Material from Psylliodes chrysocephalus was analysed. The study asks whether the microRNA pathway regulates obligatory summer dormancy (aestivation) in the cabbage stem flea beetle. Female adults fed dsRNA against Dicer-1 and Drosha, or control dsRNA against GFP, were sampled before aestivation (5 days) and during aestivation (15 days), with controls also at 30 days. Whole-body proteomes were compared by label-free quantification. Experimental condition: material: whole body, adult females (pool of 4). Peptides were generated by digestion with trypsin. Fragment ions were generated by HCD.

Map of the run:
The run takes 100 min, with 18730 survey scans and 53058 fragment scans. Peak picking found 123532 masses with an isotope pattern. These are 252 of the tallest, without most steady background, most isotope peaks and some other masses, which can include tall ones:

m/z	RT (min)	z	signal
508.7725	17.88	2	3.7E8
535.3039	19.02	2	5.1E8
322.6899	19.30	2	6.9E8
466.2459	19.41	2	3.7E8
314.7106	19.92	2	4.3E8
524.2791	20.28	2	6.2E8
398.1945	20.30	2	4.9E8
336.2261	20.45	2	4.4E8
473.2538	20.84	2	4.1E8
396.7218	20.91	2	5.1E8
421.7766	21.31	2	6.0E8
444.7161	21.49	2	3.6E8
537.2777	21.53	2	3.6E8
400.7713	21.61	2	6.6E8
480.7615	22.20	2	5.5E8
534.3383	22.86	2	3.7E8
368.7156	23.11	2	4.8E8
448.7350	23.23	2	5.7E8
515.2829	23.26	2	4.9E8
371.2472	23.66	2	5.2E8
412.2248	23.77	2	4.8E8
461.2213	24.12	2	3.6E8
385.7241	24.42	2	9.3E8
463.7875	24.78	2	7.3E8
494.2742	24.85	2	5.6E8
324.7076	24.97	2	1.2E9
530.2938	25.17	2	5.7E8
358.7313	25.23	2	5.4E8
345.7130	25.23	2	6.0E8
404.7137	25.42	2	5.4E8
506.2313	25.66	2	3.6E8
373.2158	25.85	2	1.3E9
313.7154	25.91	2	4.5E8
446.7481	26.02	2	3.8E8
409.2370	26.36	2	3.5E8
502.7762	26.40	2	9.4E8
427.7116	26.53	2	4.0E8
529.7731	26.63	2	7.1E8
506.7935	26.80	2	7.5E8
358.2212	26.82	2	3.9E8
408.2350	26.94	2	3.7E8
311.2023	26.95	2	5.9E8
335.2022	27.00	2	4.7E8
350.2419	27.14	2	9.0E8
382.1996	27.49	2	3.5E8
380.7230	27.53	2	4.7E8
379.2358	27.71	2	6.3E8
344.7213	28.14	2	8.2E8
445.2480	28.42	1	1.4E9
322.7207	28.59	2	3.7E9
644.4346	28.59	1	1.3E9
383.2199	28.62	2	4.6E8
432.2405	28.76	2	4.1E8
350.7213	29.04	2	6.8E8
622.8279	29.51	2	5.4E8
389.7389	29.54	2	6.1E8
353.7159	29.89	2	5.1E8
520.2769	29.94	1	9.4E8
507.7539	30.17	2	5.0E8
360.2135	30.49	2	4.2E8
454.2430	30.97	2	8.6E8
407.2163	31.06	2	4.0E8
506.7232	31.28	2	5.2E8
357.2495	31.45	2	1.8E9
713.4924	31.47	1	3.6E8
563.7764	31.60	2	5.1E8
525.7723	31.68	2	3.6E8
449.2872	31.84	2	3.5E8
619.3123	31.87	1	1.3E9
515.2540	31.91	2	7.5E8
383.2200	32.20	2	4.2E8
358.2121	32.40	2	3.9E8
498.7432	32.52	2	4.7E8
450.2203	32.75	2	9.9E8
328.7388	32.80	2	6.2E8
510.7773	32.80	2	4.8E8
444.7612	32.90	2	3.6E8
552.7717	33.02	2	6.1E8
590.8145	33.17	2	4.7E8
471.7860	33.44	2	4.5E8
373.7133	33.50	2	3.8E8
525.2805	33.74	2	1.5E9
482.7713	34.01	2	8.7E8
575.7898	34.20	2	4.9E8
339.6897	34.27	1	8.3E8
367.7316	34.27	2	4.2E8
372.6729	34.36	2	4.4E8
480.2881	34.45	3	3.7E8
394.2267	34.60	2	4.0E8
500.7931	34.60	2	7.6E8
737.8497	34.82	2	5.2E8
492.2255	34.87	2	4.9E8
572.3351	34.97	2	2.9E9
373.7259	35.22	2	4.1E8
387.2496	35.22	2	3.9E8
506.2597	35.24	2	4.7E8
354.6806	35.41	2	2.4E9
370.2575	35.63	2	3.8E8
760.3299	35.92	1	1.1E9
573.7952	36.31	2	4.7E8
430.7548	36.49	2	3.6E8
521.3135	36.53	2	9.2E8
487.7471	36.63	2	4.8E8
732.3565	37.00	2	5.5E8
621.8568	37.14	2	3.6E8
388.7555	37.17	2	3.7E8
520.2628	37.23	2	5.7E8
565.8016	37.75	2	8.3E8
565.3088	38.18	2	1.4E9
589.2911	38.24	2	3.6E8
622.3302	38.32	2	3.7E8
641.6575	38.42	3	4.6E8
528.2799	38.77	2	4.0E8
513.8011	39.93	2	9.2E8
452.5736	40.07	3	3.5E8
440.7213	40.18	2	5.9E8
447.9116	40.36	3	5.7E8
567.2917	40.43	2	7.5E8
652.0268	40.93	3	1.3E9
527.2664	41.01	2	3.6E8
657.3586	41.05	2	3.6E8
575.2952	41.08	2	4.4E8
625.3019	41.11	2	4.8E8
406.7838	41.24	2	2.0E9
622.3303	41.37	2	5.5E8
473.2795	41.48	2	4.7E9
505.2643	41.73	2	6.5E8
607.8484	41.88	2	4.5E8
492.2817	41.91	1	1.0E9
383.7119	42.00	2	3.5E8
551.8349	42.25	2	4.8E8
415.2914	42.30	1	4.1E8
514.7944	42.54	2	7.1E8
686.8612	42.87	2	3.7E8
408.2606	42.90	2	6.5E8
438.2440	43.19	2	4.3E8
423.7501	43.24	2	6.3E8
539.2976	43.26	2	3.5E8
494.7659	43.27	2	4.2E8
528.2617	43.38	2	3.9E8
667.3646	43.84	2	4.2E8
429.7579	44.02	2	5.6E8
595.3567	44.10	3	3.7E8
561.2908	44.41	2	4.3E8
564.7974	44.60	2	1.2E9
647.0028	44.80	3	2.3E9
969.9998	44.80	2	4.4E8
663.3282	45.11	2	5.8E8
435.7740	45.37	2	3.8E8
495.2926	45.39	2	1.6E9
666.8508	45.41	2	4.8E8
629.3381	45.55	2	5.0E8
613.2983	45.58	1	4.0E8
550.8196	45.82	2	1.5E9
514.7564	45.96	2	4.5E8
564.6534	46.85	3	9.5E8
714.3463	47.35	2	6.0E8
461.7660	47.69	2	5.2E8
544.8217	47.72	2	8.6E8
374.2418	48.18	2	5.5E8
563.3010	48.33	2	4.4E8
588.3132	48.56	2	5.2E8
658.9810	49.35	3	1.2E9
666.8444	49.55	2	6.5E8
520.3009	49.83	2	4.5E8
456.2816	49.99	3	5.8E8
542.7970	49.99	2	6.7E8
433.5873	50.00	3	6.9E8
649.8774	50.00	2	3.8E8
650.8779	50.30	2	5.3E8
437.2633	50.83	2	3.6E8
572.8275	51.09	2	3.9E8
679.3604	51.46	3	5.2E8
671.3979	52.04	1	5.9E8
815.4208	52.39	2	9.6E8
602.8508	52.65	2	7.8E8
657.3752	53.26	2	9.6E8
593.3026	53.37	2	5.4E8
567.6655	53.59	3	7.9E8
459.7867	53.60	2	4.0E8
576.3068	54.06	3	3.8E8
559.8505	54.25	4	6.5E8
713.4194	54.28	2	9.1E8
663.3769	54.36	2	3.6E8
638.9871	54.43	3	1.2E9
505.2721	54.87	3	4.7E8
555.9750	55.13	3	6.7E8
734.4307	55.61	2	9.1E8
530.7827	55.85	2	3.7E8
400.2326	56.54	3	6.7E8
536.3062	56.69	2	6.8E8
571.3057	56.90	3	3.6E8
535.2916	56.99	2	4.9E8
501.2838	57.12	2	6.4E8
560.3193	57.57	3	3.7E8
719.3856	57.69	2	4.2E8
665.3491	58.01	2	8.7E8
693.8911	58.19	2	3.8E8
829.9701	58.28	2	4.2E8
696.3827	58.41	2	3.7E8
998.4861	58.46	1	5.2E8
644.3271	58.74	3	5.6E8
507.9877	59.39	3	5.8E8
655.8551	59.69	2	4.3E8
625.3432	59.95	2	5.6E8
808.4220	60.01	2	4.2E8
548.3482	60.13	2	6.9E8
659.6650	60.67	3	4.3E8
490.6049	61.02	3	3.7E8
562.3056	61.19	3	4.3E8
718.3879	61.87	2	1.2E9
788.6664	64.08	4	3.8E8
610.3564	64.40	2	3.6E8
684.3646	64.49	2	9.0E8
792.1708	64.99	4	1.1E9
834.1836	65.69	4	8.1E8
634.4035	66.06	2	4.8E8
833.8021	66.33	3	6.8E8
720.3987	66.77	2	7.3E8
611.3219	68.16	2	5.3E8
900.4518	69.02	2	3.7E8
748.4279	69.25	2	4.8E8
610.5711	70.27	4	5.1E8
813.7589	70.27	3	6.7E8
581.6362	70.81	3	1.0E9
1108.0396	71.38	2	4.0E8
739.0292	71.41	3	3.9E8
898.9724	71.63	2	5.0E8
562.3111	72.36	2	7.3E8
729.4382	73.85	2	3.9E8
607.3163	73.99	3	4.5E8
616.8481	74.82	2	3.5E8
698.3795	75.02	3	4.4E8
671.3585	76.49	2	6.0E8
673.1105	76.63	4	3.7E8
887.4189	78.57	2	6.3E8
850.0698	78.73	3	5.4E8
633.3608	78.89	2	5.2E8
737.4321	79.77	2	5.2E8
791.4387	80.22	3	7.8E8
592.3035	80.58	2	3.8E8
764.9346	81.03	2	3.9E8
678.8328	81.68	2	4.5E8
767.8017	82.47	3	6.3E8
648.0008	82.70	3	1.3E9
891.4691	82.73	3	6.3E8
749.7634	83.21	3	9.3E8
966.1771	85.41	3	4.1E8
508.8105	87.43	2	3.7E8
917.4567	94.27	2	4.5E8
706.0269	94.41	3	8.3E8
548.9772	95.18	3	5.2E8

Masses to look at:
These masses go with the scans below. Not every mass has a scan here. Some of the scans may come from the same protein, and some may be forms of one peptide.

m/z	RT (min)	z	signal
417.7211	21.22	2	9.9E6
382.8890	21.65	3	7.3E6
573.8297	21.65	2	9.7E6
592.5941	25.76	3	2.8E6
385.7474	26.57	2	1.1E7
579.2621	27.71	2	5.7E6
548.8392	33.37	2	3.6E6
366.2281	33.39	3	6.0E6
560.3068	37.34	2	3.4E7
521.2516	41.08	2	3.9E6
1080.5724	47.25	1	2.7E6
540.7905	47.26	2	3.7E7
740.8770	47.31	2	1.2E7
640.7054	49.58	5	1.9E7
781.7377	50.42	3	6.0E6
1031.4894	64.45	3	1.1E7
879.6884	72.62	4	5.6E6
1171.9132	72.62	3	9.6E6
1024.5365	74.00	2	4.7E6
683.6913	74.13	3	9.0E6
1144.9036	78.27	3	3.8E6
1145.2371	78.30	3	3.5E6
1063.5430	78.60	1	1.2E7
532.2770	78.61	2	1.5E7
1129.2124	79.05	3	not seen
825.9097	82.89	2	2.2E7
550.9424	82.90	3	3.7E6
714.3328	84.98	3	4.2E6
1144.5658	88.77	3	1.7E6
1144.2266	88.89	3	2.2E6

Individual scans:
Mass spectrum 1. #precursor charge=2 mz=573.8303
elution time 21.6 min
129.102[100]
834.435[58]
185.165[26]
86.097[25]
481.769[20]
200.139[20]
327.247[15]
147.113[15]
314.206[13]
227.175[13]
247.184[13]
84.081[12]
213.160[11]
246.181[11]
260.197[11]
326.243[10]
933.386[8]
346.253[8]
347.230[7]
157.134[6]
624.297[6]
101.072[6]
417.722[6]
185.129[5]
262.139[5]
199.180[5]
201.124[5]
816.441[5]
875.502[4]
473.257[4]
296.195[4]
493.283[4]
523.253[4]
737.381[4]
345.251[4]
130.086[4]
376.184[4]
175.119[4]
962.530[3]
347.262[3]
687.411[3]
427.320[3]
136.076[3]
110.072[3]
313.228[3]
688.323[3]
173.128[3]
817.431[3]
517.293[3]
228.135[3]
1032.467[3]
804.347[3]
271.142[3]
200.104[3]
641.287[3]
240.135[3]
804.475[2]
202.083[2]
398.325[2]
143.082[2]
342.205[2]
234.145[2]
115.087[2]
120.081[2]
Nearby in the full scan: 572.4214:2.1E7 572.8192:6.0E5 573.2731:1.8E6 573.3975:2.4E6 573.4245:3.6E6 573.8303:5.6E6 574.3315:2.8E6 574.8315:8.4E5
Assignment: LAKPLTFNDK (99%)
Source protein: Peptidase S1 domain-containing protein (PSYICH_LOCUS1831, A0A9P0CHU8)
Peak annotations:
129.10  y1-H2O
834.44  y7
86.10  imm L/I
481.77  y8^2
147.11  y1
84.08  imm K-NH3
157.13  a2
624.30  y5
417.72  y7^2
185.13  b2
262.14  y2
473.26  y8-NH3^2
296.20  b3-NH3
523.25  y4
737.38  y6
130.09  y1-NH3
376.18  y3
962.53  y8
120.08  imm F

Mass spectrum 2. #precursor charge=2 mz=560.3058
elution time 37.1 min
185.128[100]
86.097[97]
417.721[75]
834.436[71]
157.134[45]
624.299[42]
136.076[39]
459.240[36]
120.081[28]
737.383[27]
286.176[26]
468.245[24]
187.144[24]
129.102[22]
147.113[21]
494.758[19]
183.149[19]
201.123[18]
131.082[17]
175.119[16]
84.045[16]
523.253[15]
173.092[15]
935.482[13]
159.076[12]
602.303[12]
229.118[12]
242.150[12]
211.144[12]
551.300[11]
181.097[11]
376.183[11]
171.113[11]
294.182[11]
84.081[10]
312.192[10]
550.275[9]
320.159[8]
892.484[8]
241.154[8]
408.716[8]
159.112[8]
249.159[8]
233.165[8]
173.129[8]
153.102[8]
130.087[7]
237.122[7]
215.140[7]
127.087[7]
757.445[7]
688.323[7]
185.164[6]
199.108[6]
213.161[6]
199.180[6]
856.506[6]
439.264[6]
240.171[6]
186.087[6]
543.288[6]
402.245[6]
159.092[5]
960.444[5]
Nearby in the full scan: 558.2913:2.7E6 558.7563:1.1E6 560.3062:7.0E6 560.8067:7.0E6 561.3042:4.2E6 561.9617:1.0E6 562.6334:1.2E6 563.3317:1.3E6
Assignment: LATPLTFNDK (99%)
Source protein: a variant or close relative of Peptidase S1 domain-containing protein (PSYICH_LOCUS1831, A0A9P0CHU8)
Peak annotations:
185.13  b2
86.10  imm L/I
417.72  y7^2
834.44  y7
157.13  a2
624.30  y5
459.24  y8-H2O^2
120.08  imm F
737.38  y6
286.18  b3
468.25  y8^2
187.14  int(LT-CO)
129.10  y1-H2O
147.11  y1
494.76  y9-H2O^2
183.15  int(PL-CO)
523.25  y4
173.09  int(AT)
935.48  y8
211.14  int(PL)
551.30  prec-H2O^2
181.10  int(TP-H2O)
376.18  y3
171.11  int(TP-CO)
294.18  int(TPL-H2O)
84.08  imm K-NH3
312.19  int(TPL)
408.72  y7-H2O^2
130.09  y1-NH3
215.14  int(LT)
199.11  int(TP)

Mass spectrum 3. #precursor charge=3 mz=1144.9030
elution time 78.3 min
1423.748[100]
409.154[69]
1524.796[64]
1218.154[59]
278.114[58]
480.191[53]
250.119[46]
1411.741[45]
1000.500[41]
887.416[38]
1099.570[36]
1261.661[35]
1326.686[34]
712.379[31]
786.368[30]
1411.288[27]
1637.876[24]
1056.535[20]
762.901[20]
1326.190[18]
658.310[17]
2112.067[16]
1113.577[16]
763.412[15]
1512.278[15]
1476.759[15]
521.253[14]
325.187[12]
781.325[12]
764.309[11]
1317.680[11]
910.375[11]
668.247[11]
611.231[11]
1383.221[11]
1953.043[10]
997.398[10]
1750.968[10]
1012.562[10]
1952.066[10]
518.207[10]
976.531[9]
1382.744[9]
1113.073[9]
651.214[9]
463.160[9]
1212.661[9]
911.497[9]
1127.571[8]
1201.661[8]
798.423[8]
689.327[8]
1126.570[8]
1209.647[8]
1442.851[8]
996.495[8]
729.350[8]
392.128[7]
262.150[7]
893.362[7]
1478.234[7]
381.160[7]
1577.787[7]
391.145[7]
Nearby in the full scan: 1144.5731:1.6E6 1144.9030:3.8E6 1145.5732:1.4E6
Assignment: NYMAMGLESPLIC(cam)GGSLITPNIVLTGAHC(cam)VSR via the M+1 peak (99%)
Source protein: Phenoloxidase-activating factor 2 (PSYICH_LOCUS8961, A0A9P0GCY6)
Peak annotations:
1423.75  y13
409.15  b3
1524.80  y14
1218.15  y23^2
278.11  b2
480.19  b4
250.12  a2
1000.50  y9
887.42  y8
1099.57  y10
1261.66  y24^2
1326.69  y12
712.38  y13^2
786.37  y7
1637.88  y15
1056.54  y20^2
762.90  y14^2
1326.19  y25^2
658.31  y5
2112.07  y20
1113.58  y21^2 iso1
1512.28  y29^2
1476.76  y28^2
521.25  y4
325.19  int(PNI)
781.33  b7
764.31  b7-NH3
1317.68  y25-NH3^2
910.38  b8
668.25  b6
611.23  b5
997.40  b9
1750.97  y16
1952.07  y19
976.53  y19^2
1382.74  y26^2
1113.07  y21^2
463.16  b4-NH3
1212.66  y11
1209.65  y23-NH3^2
729.35  y6
392.13  b3-NH3
262.15  y2
893.36  b8-NH3
381.16  a3
1577.79  y30^2
391.15  b3-H2O

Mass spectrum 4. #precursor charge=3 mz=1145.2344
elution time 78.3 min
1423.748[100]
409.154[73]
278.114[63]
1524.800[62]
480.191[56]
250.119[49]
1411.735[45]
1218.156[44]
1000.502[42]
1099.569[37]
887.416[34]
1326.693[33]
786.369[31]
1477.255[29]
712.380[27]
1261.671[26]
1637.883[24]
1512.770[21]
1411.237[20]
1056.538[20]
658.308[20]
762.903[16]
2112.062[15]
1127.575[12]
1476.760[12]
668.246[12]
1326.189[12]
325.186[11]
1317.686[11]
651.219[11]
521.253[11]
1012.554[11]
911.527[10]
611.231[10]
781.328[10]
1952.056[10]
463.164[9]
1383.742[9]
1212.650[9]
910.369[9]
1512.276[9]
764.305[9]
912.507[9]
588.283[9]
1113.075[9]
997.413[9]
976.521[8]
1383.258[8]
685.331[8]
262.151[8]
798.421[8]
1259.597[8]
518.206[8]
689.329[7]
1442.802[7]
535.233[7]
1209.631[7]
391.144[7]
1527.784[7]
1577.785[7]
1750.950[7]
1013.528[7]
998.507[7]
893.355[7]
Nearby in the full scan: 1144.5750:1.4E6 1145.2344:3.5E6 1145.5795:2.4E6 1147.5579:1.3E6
Assignment: NYMAMGLESPLIC(cam)GGSLITPNIVLTGAHC(cam)VSR via the M+2 peak (99%)
Source protein: Phenoloxidase-activating factor 2 (PSYICH_LOCUS8961, A0A9P0GCY6)
Peak annotations:
1423.75  y13
409.15  b3
278.11  b2
1524.80  y14
480.19  b4
250.12  a2
1411.74  y27^2 iso1
1218.16  y23^2
1000.50  y9
1099.57  y10
887.42  y8
1326.69  y12
786.37  y7
1477.26  y28^2 iso1
712.38  y13^2
1261.67  y24^2
1637.88  y15
1512.77  y29^2 iso1
1411.24  y27^2
1056.54  y20^2
658.31  y5
762.90  y14^2
2112.06  y20
1476.76  y28^2
668.25  b6
1326.19  y25^2
325.19  int(PNI)
1317.69  y25-NH3^2
651.22  b6-NH3
521.25  y4
611.23  b5
781.33  b7
1952.06  y19
463.16  b4-NH3
1212.65  y11
910.37  b8
1512.28  y29^2
764.31  b7-NH3
1113.08  y21^2
997.41  b9
976.52  y19^2
262.15  y2
1209.63  y23-NH3^2
391.14  b3-H2O
1577.79  y30^2
1750.95  y16
893.36  b8-NH3

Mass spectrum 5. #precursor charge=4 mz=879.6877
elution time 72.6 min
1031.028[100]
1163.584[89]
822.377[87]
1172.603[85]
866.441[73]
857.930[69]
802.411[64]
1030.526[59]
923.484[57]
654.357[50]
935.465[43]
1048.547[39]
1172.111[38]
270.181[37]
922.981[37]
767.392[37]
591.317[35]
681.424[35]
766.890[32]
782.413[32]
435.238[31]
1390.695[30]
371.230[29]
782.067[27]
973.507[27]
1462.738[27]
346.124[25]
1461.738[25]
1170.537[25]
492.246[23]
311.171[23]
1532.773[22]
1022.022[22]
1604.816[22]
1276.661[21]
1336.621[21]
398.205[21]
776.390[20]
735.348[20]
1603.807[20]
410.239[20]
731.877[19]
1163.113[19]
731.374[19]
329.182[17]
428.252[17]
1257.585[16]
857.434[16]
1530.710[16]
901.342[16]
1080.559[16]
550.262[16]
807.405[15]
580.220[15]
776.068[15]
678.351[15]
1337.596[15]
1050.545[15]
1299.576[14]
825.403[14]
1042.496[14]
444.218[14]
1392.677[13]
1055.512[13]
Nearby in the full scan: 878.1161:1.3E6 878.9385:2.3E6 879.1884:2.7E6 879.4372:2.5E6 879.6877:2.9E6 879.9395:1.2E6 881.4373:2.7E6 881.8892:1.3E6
Assignment: AVVTGYSFTEDPSVNTLQAAANLDLISNADC(cam)KK via the M+3 peak (90%) / AVVTGYSFTEDPSVN(deam)TLQAAANLDLISNADC(cam)KK via the M+2 peak (10%)
A deamidated peptide is hard to tell from a heavier isotope of the unmodified one.
Source protein: Peptidase S1 domain-containing protein (PSYICH_LOCUS1831, A0A9P0CHU8)
Peak annotations under the best match:
1031.03  y19^2 iso1
1163.58  y10
822.38  y7
1172.60  y22^2 iso1
866.44  y16^2
857.93  y16-NH3^2
802.41  y15^2
1030.53  y19^2
923.48  y17^2 iso1
935.47  y8
1048.55  y9
1172.11  y22^2
270.18  b3
922.98  y17^2
767.39  y14^2 iso1
591.32  b6
766.89  y14^2
435.24  y3
1390.70  y12
371.23  b4
973.51  y18^2
1462.74  y13 iso1
346.12  int(TED)
1461.74  y13
1170.54  b11
311.17  int(NTL-H2O)
1532.77  y14
1022.02  y19-NH3^2
1604.82  y15 iso1
1276.66  y11
1336.62  b13-H2O
398.21  int(PSVN)
735.35  y6
1603.81  y15
410.24  b5-H2O
731.88  y13^2 iso1
1163.11  y22-H2O^2
731.37  y13^2
329.18  int(NTL)
428.25  b5
857.43  y16-H2O^2
550.26  y4
807.41  b8-H2O
678.35  b7
825.40  b8
1055.51  b10

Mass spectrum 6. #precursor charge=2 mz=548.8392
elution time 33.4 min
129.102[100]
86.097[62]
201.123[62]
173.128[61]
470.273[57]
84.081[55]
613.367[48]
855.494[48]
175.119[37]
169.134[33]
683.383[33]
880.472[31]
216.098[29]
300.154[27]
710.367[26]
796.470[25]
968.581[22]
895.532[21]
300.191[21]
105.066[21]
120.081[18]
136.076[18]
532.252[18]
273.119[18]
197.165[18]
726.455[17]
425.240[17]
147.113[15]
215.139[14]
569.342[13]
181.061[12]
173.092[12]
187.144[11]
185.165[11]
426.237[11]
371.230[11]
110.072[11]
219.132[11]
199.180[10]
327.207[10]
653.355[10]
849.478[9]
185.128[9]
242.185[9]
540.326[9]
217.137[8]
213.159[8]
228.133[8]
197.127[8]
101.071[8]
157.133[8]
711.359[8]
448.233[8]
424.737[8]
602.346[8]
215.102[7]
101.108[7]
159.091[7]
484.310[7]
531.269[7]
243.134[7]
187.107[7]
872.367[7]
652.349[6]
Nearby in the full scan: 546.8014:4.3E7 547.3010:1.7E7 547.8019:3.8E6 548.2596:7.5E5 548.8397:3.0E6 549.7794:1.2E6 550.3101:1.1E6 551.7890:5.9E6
Assignment: KIELPIVER (90%)
Source protein: Phenoloxidase-activating factor 2 (PSYICH_LOCUS8961, A0A9P0GCY6)
Peak annotations:
86.10  imm L/I
84.08  imm K-NH3
613.37  y5
855.49  y7
175.12  y1
968.58  y8
726.46  y6
371.23  b3
242.19  b2
540.33  prec-NH3^2
101.11  a1
484.31  b4
Probably mixed in: TVVLNVPPTR/2 at m/z 548.33, with b2 201.12, b3 300.19, y4 470.27, y5 569.34, y6 683.38, y7 796.47, y8 895.53

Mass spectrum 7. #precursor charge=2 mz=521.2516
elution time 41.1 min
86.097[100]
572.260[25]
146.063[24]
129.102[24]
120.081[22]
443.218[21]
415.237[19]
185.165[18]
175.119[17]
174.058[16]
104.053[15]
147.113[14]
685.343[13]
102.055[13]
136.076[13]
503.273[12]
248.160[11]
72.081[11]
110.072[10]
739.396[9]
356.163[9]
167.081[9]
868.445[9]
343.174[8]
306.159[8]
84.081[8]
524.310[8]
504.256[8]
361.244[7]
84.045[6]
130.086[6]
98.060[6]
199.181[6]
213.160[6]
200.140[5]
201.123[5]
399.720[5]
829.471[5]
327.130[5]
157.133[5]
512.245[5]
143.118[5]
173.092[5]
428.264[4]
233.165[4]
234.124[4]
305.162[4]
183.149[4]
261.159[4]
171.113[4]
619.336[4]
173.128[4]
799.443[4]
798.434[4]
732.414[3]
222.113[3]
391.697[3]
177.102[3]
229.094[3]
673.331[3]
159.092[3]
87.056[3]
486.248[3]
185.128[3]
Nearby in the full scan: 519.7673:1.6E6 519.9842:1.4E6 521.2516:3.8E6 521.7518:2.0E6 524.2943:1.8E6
Assignment: (ac)-MESQYLTK (99%)
Source protein: Ethanolaminephosphotransferase (PSYICH_LOCUS14782, A0A9P0DD46)
Peak annotations:
86.10  imm L/I
146.06  a1
129.10  y1-H2O
174.06  b1
104.05  imm M
147.11  y1
102.06  imm E
136.08  imm Y
248.16  y2
739.40  y6
868.45  y7
84.08  imm K-NH3
524.31  y4
361.24  y3
84.05  imm E-H2O
130.09  y1-NH3
512.25  prec-H2O^2

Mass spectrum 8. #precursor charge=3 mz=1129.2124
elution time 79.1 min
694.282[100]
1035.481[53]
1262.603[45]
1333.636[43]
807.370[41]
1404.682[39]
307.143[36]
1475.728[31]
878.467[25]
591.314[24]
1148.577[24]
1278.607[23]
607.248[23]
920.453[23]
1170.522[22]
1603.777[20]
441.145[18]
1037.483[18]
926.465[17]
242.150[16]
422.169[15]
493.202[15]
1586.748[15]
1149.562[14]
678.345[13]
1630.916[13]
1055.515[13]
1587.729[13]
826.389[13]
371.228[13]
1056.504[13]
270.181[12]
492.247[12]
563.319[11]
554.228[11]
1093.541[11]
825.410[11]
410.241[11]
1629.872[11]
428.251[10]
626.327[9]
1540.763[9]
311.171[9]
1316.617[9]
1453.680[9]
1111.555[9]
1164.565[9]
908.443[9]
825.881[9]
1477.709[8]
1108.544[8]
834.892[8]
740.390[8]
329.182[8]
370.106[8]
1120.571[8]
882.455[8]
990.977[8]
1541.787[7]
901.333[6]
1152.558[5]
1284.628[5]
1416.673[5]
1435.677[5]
Assignment: AVVTGYSFTEDPSVNTLQAAANLDLISNADC(cam)K via the M+1 peak (95%)
Source protein: Peptidase S1 domain-containing protein (PSYICH_LOCUS1831, A0A9P0CHU8)
Peak annotations:
694.28  y6
1035.48  y9
1262.60  y11
1333.64  y12
807.37  y7
1404.68  y13
307.14  y2
1475.73  y14
591.31  b6
1148.58  y10
607.25  y5
920.45  y8
1170.52  b11
1603.78  y15
1037.48  b10-H2O
926.47  b9
242.15  int(LQ)
422.17  y3
493.20  y4
1586.75  y15-NH3
678.35  b7
1055.52  b10
371.23  b4
270.18  b3
563.32  a6
825.41  b8
410.24  b5-H2O
428.25  b5
311.17  int(NTL-H2O)
1316.62  y12-NH3
1453.68  b14
908.44  b9-H2O
329.18  int(NTL)
1435.68  b14-H2O

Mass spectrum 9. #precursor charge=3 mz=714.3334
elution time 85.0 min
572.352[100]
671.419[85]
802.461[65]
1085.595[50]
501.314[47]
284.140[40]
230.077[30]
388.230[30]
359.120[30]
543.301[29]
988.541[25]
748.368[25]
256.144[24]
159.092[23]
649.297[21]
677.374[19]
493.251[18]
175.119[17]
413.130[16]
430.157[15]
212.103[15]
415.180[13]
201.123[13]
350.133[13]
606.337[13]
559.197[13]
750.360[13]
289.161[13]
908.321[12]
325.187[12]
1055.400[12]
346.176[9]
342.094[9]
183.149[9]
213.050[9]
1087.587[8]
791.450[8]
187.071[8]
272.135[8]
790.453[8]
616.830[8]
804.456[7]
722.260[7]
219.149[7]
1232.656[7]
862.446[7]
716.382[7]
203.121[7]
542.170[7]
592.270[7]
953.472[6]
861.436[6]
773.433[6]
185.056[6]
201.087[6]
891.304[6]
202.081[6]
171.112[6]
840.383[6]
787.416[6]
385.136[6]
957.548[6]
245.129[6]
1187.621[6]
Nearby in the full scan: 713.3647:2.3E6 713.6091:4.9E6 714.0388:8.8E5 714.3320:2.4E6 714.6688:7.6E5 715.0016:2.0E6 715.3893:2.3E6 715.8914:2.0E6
Assignment: DNEAEYGEFPWMVAIVNR via the M+1 peak (99%)
Source protein: Phenoloxidase-activating factor 2 (PSYICH_LOCUS8961, A0A9P0GCY6)
Peak annotations:
572.35  y5
671.42  y6
802.46  y7
1085.60  y9
501.31  y4
284.14  int(PW)
230.08  b2
388.23  y3
359.12  b3
543.30  y9^2
988.54  y8
256.14  int(PW-CO)
159.09  imm W
175.12  y1
413.13  b4-NH3
430.16  b4
415.18  int(PWM)
350.13  int(EYG)
559.20  b5
289.16  y2
908.32  b8
1055.40  b9
342.09  b3-NH3
213.05  b2-NH3
187.07  int(GE)
272.14  y2-NH3
616.83  y10^2
722.26  b6
1232.66  y10
542.17  b5-NH3
201.09  int(EA)
891.30  b8-NH3
202.08  a2
171.11  int(VA)
245.13  int(FP)

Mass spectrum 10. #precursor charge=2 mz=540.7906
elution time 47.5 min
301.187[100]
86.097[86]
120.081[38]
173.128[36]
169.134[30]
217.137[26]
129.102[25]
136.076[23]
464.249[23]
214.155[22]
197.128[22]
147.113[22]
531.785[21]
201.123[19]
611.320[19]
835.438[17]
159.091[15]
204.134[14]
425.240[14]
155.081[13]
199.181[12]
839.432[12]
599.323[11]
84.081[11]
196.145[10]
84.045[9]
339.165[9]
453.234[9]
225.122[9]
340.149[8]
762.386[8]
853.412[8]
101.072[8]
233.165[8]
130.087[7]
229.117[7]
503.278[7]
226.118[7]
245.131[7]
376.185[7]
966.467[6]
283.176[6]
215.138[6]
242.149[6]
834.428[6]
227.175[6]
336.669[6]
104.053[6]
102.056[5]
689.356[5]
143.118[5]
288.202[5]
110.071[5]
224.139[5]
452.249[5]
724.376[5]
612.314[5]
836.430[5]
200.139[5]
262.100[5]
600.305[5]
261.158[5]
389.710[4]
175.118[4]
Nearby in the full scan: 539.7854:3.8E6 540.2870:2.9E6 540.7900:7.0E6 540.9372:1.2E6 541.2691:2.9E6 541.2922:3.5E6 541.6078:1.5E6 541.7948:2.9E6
Assignment: QLDIFYPGK (99%)
Source protein: Peptidase S1 domain-containing protein (PSYICH_LOCUS1831, A0A9P0CHU8)
Peak annotations:
301.19  y3
86.10  imm L/I
120.08  imm F
129.10  y1-H2O
136.08  imm Y
464.25  y4
214.16  a2
147.11  y1
531.79  prec-H2O^2
201.12  int(LD-CO)
611.32  y5
204.13  y2
155.08  int(PG)
839.43  y7
599.32  b5-H2O
84.08  imm K-NH3
84.05  imm Q-NH3
339.17  b3-H2O
453.23  b4-NH3
225.12  b2-NH3
340.15  b3-NH3
762.39  b6-H2O
101.07  a1
233.17  int(IF-CO)
130.09  y1-NH3
229.12  int(LD)
376.19  int(DIF)
283.18  y3-H2O
242.15  b2
224.14  b2-H2O
452.25  b4-H2O
600.31  b5-NH3
261.16  int(IF)

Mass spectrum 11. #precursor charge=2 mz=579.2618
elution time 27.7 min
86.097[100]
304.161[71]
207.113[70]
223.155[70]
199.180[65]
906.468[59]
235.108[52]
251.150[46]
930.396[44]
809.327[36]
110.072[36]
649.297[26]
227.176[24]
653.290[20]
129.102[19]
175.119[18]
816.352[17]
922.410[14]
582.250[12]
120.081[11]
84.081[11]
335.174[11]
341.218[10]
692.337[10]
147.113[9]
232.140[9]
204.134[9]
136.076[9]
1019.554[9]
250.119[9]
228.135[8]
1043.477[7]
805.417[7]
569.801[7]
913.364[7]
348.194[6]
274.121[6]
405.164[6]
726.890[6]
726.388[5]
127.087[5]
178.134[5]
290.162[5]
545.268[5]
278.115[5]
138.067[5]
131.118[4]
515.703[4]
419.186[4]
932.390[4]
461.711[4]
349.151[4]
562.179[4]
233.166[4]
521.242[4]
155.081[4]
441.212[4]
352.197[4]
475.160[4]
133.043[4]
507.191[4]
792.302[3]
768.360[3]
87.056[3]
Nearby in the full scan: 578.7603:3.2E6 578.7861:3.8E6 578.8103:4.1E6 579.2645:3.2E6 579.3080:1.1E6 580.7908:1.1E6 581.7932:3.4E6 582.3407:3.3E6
Assignment: SFIC(cam)AGGEMGK via the M+1 peak (99%)
Source protein: Phenoloxidase-activating factor 2 (PSYICH_LOCUS8961, A0A9P0GCY6)
Peak annotations:
86.10  imm L/I
207.11  a2
235.11  b2
809.33  y8
649.30  y7
129.10  y1-H2O
922.41  y9
120.08  imm F
84.08  imm K-NH3
335.17  y3
147.11  y1
204.13  y2
348.19  b3
405.16  y8^2
461.71  y9^2
521.24  y5
133.04  imm C(cam)
792.30  y8-NH3

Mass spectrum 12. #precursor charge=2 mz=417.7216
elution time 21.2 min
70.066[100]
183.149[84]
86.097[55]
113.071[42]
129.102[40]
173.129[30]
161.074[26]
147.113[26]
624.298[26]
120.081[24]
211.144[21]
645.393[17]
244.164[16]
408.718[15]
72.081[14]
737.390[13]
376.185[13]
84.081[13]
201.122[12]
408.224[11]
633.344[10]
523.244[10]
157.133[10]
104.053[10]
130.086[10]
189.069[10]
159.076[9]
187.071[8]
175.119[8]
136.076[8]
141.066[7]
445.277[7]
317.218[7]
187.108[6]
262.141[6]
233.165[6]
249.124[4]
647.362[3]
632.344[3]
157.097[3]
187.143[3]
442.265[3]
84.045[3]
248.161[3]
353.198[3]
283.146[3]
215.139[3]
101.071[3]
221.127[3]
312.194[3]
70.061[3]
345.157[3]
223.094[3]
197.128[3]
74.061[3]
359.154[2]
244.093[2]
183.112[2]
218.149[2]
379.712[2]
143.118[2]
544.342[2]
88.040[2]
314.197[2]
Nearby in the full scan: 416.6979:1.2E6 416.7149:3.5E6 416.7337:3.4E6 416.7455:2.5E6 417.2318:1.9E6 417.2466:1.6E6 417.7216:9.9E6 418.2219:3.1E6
Against scan 2, this peptide measures about 285.17 Da lighter. Shared peaks include scan 2's y1, y3, y4, y5 and y6.
Assignment: PLTFNDK (99%)
Source protein: Peptidase S1 domain-containing protein (PSYICH_LOCUS1831, A0A9P0CHU8)
Peak annotations:
70.07  imm P
183.15  a2
86.10  imm L/I
129.10  y1-H2O
147.11  y1
624.30  y5
120.08  imm F
211.14  b2
408.72  prec-H2O^2
737.39  y6
376.19  y3
84.08  imm K-NH3
523.24  y4
130.09  y1-NH3
262.14  y2
249.12  int(TF)
187.14  int(LT-CO)
215.14  int(LT)
221.13  int(TF-CO)
312.19  b3
197.13  int(LT-H2O)
74.06  imm T
359.15  y3-NH3
88.04  imm D

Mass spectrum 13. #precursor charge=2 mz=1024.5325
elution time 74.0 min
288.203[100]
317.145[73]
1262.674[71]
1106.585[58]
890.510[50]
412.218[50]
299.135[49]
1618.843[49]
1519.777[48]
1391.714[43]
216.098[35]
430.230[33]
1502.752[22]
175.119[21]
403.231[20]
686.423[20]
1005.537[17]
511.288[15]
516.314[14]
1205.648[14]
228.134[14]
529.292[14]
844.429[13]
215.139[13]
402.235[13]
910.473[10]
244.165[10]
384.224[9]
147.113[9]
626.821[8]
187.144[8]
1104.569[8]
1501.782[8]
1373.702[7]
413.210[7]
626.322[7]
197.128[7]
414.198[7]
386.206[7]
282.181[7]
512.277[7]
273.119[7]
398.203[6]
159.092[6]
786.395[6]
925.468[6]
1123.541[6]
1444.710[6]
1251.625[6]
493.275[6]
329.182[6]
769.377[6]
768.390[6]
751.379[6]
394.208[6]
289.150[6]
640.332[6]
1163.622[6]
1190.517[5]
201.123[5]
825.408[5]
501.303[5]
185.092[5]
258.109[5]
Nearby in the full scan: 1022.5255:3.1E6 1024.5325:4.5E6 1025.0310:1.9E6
Assignment: TNTIVQEGVTDGFGIIDIR (99%)
Source protein: Phenoloxidase-activating factor 2 (PSYICH_LOCUS8961, A0A9P0GCY6)
Peak annotations:
288.20  y2
317.15  b3
1262.67  y12
1106.59  y10
890.51  y8
412.22  b4-H2O
299.14  b3-H2O
1618.84  y15
1519.78  y14
1391.71  y13
216.10  b2
430.23  b4
1502.75  y14-NH3
175.12  y1
403.23  y3
686.42  y6
1005.54  y9
511.29  b5-H2O
516.31  y4
1205.65  y11
228.13  int(VQ)
215.14  int(TI)
402.24  a4
187.14  int(TI-CO)
1373.70  y13-H2O
197.13  int(TI-H2O)
414.20  int(VQEG)
386.21  y3-NH3
512.28  b5-NH3
786.40  b7
925.47  b9-NH3
329.18  int(NTI)
769.38  b7-NH3
768.39  b7-H2O
751.38  y14-H2O^2
289.15  a3
640.33  b6-NH3
201.12  int(VT)
825.41  b8-H2O
258.11  int(QE)

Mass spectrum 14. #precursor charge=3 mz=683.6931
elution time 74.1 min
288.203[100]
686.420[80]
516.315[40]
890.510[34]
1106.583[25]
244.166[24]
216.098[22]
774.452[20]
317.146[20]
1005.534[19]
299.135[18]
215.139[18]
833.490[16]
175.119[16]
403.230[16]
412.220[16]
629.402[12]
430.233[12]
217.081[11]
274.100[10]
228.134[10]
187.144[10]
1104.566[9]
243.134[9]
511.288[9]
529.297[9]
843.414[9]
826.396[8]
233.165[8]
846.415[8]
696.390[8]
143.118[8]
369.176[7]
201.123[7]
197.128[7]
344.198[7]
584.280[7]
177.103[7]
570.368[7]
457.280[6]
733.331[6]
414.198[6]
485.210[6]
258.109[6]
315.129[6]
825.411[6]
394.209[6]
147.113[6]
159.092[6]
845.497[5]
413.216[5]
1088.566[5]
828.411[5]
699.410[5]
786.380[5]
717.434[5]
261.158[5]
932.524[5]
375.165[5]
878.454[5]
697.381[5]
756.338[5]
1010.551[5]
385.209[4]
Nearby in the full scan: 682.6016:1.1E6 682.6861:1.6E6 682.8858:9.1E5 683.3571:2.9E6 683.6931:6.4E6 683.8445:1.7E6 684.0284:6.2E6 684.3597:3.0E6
Assignment: TNTIVQEGVTDGFGIIDIR via the M+1 peak (99%)
Source protein: Phenoloxidase-activating factor 2 (PSYICH_LOCUS8961, A0A9P0GCY6)
Peak annotations:
288.20  y2
686.42  y6
516.32  y4
890.51  y8
1106.58  y10
216.10  b2
317.15  b3
1005.53  y9
299.14  b3-H2O
215.14  int(TI)
833.49  y7
175.12  y1
403.23  y3
412.22  b4-H2O
629.40  y5
430.23  b4
217.08  int(TD)
228.13  int(VQ)
187.14  int(TI-CO)
511.29  b5-H2O
529.30  b5
843.41  b8
826.40  b8-NH3
201.12  int(VT)
197.13  int(TI-H2O)
414.20  int(VQEG)
258.11  int(QE)
315.13  int(QEG)
825.41  b8-H2O
1088.57  y10-H2O

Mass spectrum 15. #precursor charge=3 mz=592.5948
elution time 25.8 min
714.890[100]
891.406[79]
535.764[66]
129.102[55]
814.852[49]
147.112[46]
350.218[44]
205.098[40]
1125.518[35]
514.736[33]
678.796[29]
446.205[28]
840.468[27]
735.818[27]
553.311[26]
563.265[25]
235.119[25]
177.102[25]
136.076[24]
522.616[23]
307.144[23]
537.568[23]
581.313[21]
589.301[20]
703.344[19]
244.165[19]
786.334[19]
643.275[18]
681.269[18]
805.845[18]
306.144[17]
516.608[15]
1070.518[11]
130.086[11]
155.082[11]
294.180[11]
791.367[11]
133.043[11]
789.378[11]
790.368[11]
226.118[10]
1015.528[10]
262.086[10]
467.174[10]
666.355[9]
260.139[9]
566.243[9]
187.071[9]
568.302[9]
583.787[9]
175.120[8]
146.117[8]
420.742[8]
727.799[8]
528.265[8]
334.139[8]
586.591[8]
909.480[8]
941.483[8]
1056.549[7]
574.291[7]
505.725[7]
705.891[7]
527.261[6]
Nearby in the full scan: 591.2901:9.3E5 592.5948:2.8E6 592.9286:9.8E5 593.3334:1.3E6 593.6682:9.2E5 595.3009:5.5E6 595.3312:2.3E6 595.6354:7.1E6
Assignment: FGTNAC(cam)PHPLDVC(cam)C(cam)K (99%)
Source protein: Phenoloxidase-activating factor 2 (PSYICH_LOCUS8961, A0A9P0GCY6)
Peak annotations:
891.41  y7
129.10  y1-H2O
814.85  y14^2
147.11  y1
205.10  b2
1125.52  y9
514.74  y8^2
678.80  y11^2
446.21  y7^2
735.82  y12^2
563.27  y9^2
235.12  int(PH)
177.10  a2
307.14  y2
786.33  y13^2
643.28  y10^2
681.27  y5
805.85  y14-H2O^2
306.14  b3
130.09  y1-NH3
133.04  imm C(cam)
467.17  y3
566.24  y4
586.59  prec-H2O^3
505.73  y8-H2O^2

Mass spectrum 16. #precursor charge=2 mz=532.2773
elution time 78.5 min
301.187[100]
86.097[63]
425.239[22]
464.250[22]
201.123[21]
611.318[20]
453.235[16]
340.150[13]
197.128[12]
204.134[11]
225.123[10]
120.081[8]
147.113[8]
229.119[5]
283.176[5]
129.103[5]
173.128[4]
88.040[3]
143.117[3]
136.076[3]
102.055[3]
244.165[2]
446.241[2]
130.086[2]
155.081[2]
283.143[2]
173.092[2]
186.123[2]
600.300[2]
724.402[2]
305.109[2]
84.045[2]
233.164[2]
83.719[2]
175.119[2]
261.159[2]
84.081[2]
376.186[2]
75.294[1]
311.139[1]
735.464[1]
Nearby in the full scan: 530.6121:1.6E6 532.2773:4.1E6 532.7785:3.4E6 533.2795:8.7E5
Relative to scan 10, the neutral mass is about 17.03 Da lighter. Recurring here: that scan's y1, y2, y3, y4 and y5. Shifted by that mass: scan 10's b2 to 225.12.
Assignment: (pyro)-QLDIFYPGK (99%)
Source protein: Peptidase S1 domain-containing protein (PSYICH_LOCUS1831, A0A9P0CHU8)
Peak annotations:
301.19  y3
86.10  imm L/I
425.24  a4
464.25  y4
201.12  int(LD-CO)
611.32  y5
453.24  b4
340.15  b3
197.13  a2
204.13  y2
225.12  b2
120.08  imm F
147.11  y1
229.12  int(LD)
283.18  y3-H2O
129.10  y1-H2O
88.04  imm D
136.08  imm Y
446.24  y4-H2O
130.09  y1-NH3
155.08  int(PG)
283.14  int(FY-CO)
186.12  y2-H2O
600.30  b5
724.40  y6
84.05  a1
233.16  int(IF-CO)
261.16  int(IF)
84.08  imm K-NH3
376.19  int(DIF)
311.14  int(FY)

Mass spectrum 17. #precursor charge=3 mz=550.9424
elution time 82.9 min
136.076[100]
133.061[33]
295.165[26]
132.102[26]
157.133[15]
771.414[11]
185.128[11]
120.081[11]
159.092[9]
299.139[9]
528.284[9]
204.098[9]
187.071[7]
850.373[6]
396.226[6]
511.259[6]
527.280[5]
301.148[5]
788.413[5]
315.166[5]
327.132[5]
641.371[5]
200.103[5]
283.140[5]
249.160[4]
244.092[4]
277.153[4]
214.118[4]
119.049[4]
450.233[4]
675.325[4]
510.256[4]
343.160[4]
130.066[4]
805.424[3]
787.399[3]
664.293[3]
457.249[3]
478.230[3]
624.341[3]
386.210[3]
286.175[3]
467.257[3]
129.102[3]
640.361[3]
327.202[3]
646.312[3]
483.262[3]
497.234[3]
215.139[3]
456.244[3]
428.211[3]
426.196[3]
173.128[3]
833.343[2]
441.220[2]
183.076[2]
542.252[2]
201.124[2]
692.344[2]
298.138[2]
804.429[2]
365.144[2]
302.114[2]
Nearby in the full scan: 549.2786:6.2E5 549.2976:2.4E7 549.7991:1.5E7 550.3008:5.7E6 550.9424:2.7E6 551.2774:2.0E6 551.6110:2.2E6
Assignment: LSNYADWIAQTIAAN (99%)
Source protein: Peptidase S1 domain-containing protein (PSYICH_LOCUS1831, A0A9P0CHU8)
Peak annotations:
136.08  imm Y
133.06  y1
157.13  int(IA-CO)
185.13  int(IA)
159.09  imm W
204.10  y2
187.07  y2-NH3
850.37  b7
301.15  int(AQT)
315.17  b3
200.10  int(AQ)
283.14  int(AQT-H2O)
450.23  a4
664.29  b6
478.23  b4
286.18  int(TIA)
215.14  int(TI)
173.13  a2
833.34  b7-NH3
201.12  b2
298.14  b3-NH3
365.14  int(SNY)
302.11  int(DW)

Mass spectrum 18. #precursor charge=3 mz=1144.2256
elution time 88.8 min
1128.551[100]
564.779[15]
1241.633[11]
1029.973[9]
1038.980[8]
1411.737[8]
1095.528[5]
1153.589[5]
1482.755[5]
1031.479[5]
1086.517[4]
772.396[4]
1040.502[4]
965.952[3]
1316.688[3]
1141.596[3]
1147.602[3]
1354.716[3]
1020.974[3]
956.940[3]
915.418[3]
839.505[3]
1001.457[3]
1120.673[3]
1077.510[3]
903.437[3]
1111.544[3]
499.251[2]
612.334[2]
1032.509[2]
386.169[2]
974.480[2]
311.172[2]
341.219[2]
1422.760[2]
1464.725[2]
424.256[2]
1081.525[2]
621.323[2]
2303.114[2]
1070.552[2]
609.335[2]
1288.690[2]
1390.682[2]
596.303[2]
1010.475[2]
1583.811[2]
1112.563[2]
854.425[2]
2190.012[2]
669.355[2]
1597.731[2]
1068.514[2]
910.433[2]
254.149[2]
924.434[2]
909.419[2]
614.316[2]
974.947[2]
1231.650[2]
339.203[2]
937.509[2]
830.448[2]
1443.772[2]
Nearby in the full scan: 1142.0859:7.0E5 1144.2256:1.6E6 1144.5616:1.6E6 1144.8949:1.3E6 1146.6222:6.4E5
Assignment: TGTSGPLGELFDHGLDSYTAGLIPGAMYSIFSR (90%)
Source protein: Ethanolaminephosphotransferase (PSYICH_LOCUS14782, A0A9P0DD46)
Peak annotations:
1128.55  y10
564.78  y10^2
1241.63  y11
1029.97  b21-H2O^2
1038.98  b21^2
1411.74  y13
1095.53  b22^2
1482.76  y14
1031.48  y9
1086.52  b22-H2O^2
772.40  y6
965.95  b19-H2O^2
1354.72  y12
915.42  b18-H2O^2
1001.46  b20-H2O^2
903.44  y7
1111.54  y10-NH3
386.17  b5-H2O
974.48  y8
1464.73  b15-H2O
621.32  y11^2
2303.11  b23
609.34  y5
596.30  b7-H2O
1010.48  b20^2
1583.81  y15
2190.01  b22
669.36  y12-NH3^2
1597.73  b16
924.43  b18^2
614.32  b7
974.95  b19^2
339.20  int(IPGA)

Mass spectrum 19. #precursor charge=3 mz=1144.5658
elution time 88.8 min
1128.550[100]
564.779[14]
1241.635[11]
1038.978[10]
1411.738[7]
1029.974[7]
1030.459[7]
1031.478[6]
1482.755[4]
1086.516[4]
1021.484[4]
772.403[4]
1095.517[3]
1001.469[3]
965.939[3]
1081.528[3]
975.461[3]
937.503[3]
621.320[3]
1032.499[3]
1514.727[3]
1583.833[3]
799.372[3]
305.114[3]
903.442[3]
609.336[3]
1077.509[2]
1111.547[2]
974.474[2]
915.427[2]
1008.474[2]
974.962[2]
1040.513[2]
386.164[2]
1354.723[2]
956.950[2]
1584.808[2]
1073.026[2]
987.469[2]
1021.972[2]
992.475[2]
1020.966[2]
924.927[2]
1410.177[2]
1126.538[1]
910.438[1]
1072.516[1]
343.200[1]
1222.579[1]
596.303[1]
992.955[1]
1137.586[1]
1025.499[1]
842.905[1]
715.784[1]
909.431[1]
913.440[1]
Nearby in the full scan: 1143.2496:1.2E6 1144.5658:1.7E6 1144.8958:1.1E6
Assignment: TGTSGPLGELFDHGLDSYTAGLIPGAMYSIFSR via the M+1 peak (90%)
Source protein: Ethanolaminephosphotransferase (PSYICH_LOCUS14782, A0A9P0DD46)
Peak annotations:
1128.55  y10
564.78  y10^2
1241.64  y11
1038.98  b21^2
1411.74  y13
1029.97  b21-H2O^2
1031.48  y9
1482.76  y14
1086.52  b22-H2O^2
772.40  y6
1095.52  b22^2
1001.47  b20-H2O^2
965.94  b19-H2O^2
975.46  b19^2 iso1
621.32  y11^2
1583.83  y15
799.37  b16^2
903.44  y7
609.34  y5
974.47  y8
915.43  b18-H2O^2
974.96  b19^2
386.16  b5-H2O
1354.72  y12
343.20  int(TAGL)
596.30  b7-H2O
842.91  b17^2

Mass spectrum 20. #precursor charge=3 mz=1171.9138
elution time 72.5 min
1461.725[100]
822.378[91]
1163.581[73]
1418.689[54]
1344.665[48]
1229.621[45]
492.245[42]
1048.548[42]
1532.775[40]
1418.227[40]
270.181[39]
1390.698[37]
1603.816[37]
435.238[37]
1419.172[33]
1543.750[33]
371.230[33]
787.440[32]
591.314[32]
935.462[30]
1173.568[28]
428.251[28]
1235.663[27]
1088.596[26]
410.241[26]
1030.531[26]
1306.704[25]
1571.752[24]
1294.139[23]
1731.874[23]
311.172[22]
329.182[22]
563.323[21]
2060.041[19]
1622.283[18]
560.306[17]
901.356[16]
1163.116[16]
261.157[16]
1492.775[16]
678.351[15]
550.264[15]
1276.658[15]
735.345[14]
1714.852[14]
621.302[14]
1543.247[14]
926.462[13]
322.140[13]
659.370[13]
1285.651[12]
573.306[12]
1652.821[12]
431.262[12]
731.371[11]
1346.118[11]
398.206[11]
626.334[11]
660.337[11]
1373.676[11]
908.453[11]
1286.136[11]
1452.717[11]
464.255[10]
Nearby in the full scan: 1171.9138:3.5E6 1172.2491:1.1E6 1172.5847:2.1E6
Assignment: AVVTGYSFTEDPSVNTLQAAANLDLISNADC(cam)KK via the M+1 peak (99%)
Source protein: Peptidase S1 domain-containing protein (PSYICH_LOCUS1831, A0A9P0CHU8)
Peak annotations:
1461.73  y13
822.38  y7
1163.58  y10
1344.67  y25^2
1229.62  y23^2
1048.55  y9
1532.78  y14
270.18  b3
1390.70  y12
1603.82  y15
435.24  y3
1543.75  y28^2 iso1
371.23  b4
591.31  b6
935.46  y8
428.25  b5
410.24  b5-H2O
1030.53  y19^2
1571.75  y29^2
1294.14  y24^2
1731.87  y16
311.17  int(NTL-H2O)
329.18  int(NTL)
563.32  a6
2060.04  y19
1622.28  y30^2
678.35  b7
550.26  y4
1276.66  y11
735.35  y6
1714.85  y16-NH3
621.30  y5
1543.25  y28^2
926.46  b9
322.14  int(TGY)
573.31  b6-H2O
731.37  y13^2
398.21  int(PSVN)
660.34  b7-H2O
1373.68  y12-NH3
908.45  b9-H2O
1452.72  y27-H2O^2

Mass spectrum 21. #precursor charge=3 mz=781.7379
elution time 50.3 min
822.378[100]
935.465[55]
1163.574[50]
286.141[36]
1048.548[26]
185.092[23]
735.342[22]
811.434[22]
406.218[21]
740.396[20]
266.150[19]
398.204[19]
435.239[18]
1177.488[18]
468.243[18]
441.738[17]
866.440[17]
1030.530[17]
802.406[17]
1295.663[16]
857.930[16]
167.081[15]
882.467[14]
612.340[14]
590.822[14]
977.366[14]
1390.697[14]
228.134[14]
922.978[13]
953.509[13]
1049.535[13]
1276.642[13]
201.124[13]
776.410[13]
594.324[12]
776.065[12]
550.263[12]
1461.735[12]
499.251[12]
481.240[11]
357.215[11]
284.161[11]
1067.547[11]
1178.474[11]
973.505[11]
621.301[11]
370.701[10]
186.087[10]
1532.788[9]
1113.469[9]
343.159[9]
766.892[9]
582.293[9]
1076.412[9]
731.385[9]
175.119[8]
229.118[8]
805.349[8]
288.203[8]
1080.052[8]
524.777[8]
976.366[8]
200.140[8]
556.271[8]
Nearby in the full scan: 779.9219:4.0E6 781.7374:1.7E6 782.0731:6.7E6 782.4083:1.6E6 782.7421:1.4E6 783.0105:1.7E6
Assignment: PSVNTLQAAANLDLISNADC(cam)KK (99%)
Source protein: Peptidase S1 domain-containing protein (PSYICH_LOCUS1831, A0A9P0CHU8)
Peak annotations:
822.38  y7
935.47  y8
1163.57  y10
1048.55  y9
185.09  b2
735.34  y6
811.43  b8
740.40  b7
266.15  b3-H2O
398.20  b4
435.24  y3
468.24  y8^2
866.44  y16^2
1030.53  y19^2
802.41  y15^2
1295.66  b13
857.93  y16-NH3^2
167.08  b2-H2O
882.47  b9
612.34  b6
1390.70  y12
228.13  int(NL)
922.98  y17^2
953.51  b10
1049.54  b11-H2O
1276.64  y11
201.12  int(IS)
594.32  b6-H2O
776.07  prec-NH3^3
550.26  y4
1461.74  y13
499.25  b5
481.24  b5-H2O
284.16  b3
1067.55  b11
973.51  y18^2
621.30  y5
186.09  int(AN)
1532.79  y14
343.16  int(NLD)
766.89  y14^2
582.29  y10^2
731.39  y13^2
229.12  int(LD)
805.35  y7-NH3
1080.05  y20^2
524.78  y9^2
200.14  int(NL-CO)

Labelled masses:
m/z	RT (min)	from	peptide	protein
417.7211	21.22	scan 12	PLTFNDK	Peptidase S1 domain-containing protein (A0A9P0CHU8)
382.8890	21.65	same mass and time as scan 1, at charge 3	LAKPLTFNDK	Peptidase S1 domain-containing protein (A0A9P0CHU8)
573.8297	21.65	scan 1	LAKPLTFNDK	Peptidase S1 domain-containing protein (A0A9P0CHU8)
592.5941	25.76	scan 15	FGTNAC(cam)PHPLDVC(cam)C(cam)K	Phenoloxidase-activating factor 2 (A0A9P0GCY6)
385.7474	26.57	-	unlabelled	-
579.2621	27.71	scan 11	SFIC(cam)AGGEMGK via the M+1 peak	Phenoloxidase-activating factor 2 (A0A9P0GCY6)
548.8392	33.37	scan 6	KIELPIVER	Phenoloxidase-activating factor 2 (A0A9P0GCY6)
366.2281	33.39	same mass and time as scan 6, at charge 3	KIELPIVER	Phenoloxidase-activating factor 2 (A0A9P0GCY6)
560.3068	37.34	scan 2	LATPLTFNDK	a variant or close relative of Peptidase S1 domain-containing protein (A0A9P0CHU8)
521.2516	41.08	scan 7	(ac)-MESQYLTK	Ethanolaminephosphotransferase (A0A9P0DD46)
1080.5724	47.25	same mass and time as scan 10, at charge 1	QLDIFYPGK	Peptidase S1 domain-containing protein (A0A9P0CHU8)
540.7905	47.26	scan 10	QLDIFYPGK	Peptidase S1 domain-containing protein (A0A9P0CHU8)
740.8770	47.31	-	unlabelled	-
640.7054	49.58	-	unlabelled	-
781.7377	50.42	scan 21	PSVNTLQAAANLDLISNADC(cam)KK	Peptidase S1 domain-containing protein (A0A9P0CHU8)
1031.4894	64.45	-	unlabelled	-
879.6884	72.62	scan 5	AVVTGYSFTEDPSVNTLQAAANLDLISNADC(cam)KK via the M+3 peak	Peptidase S1 domain-containing protein (A0A9P0CHU8)
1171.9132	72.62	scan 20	AVVTGYSFTEDPSVNTLQAAANLDLISNADC(cam)KK via the M+1 peak	Peptidase S1 domain-containing protein (A0A9P0CHU8)
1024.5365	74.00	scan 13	TNTIVQEGVTDGFGIIDIR	Phenoloxidase-activating factor 2 (A0A9P0GCY6)
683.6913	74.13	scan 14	TNTIVQEGVTDGFGIIDIR via the M+1 peak	Phenoloxidase-activating factor 2 (A0A9P0GCY6)
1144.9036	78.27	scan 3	NYMAMGLESPLIC(cam)GGSLITPNIVLTGAHC(cam)VSR via the M+1 peak	Phenoloxidase-activating factor 2 (A0A9P0GCY6)
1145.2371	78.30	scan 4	NYMAMGLESPLIC(cam)GGSLITPNIVLTGAHC(cam)VSR via the M+2 peak	Phenoloxidase-activating factor 2 (A0A9P0GCY6)
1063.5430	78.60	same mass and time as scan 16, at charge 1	(pyro)-QLDIFYPGK	Peptidase S1 domain-containing protein (A0A9P0CHU8)
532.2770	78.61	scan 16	(pyro)-QLDIFYPGK	Peptidase S1 domain-containing protein (A0A9P0CHU8)
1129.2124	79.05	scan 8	AVVTGYSFTEDPSVNTLQAAANLDLISNADC(cam)K via the M+1 peak	Peptidase S1 domain-containing protein (A0A9P0CHU8)
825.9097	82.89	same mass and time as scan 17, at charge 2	LSNYADWIAQTIAAN	Peptidase S1 domain-containing protein (A0A9P0CHU8)
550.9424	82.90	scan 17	LSNYADWIAQTIAAN	Peptidase S1 domain-containing protein (A0A9P0CHU8)
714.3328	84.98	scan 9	DNEAEYGEFPWMVAIVNR via the M+1 peak	Phenoloxidase-activating factor 2 (A0A9P0GCY6)
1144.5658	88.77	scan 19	TGTSGPLGELFDHGLDSYTAGLIPGAMYSIFSR via the M+1 peak	Ethanolaminephosphotransferase (A0A9P0DD46)
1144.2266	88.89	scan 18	TGTSGPLGELFDHGLDSYTAGLIPGAMYSIFSR	Ethanolaminephosphotransferase (A0A9P0DD46)

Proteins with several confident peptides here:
- Scans 1, 2, 5, 8, 10, 12, 16, 17, 20 and 21: 8 peptides of Peptidase S1 domain-containing protein (PSYICH_LOCUS1831, A0A9P0CHU8) or of its close relatives.
- Scans 3, 4, 6, 9, 11, 13, 14 and 15: 6 peptides of Phenoloxidase-activating factor 2 (PSYICH_LOCUS8961, A0A9P0GCY6). These scans cover residues 94-127, 209-258, 359-367 and 388-398 of its 467 residues.
- Scans 7, 18 and 19: 2 peptides of Ethanolaminephosphotransferase (PSYICH_LOCUS14782, A0A9P0DD46). These scans cover residues 1-8 and 116-148 of its 387 residues.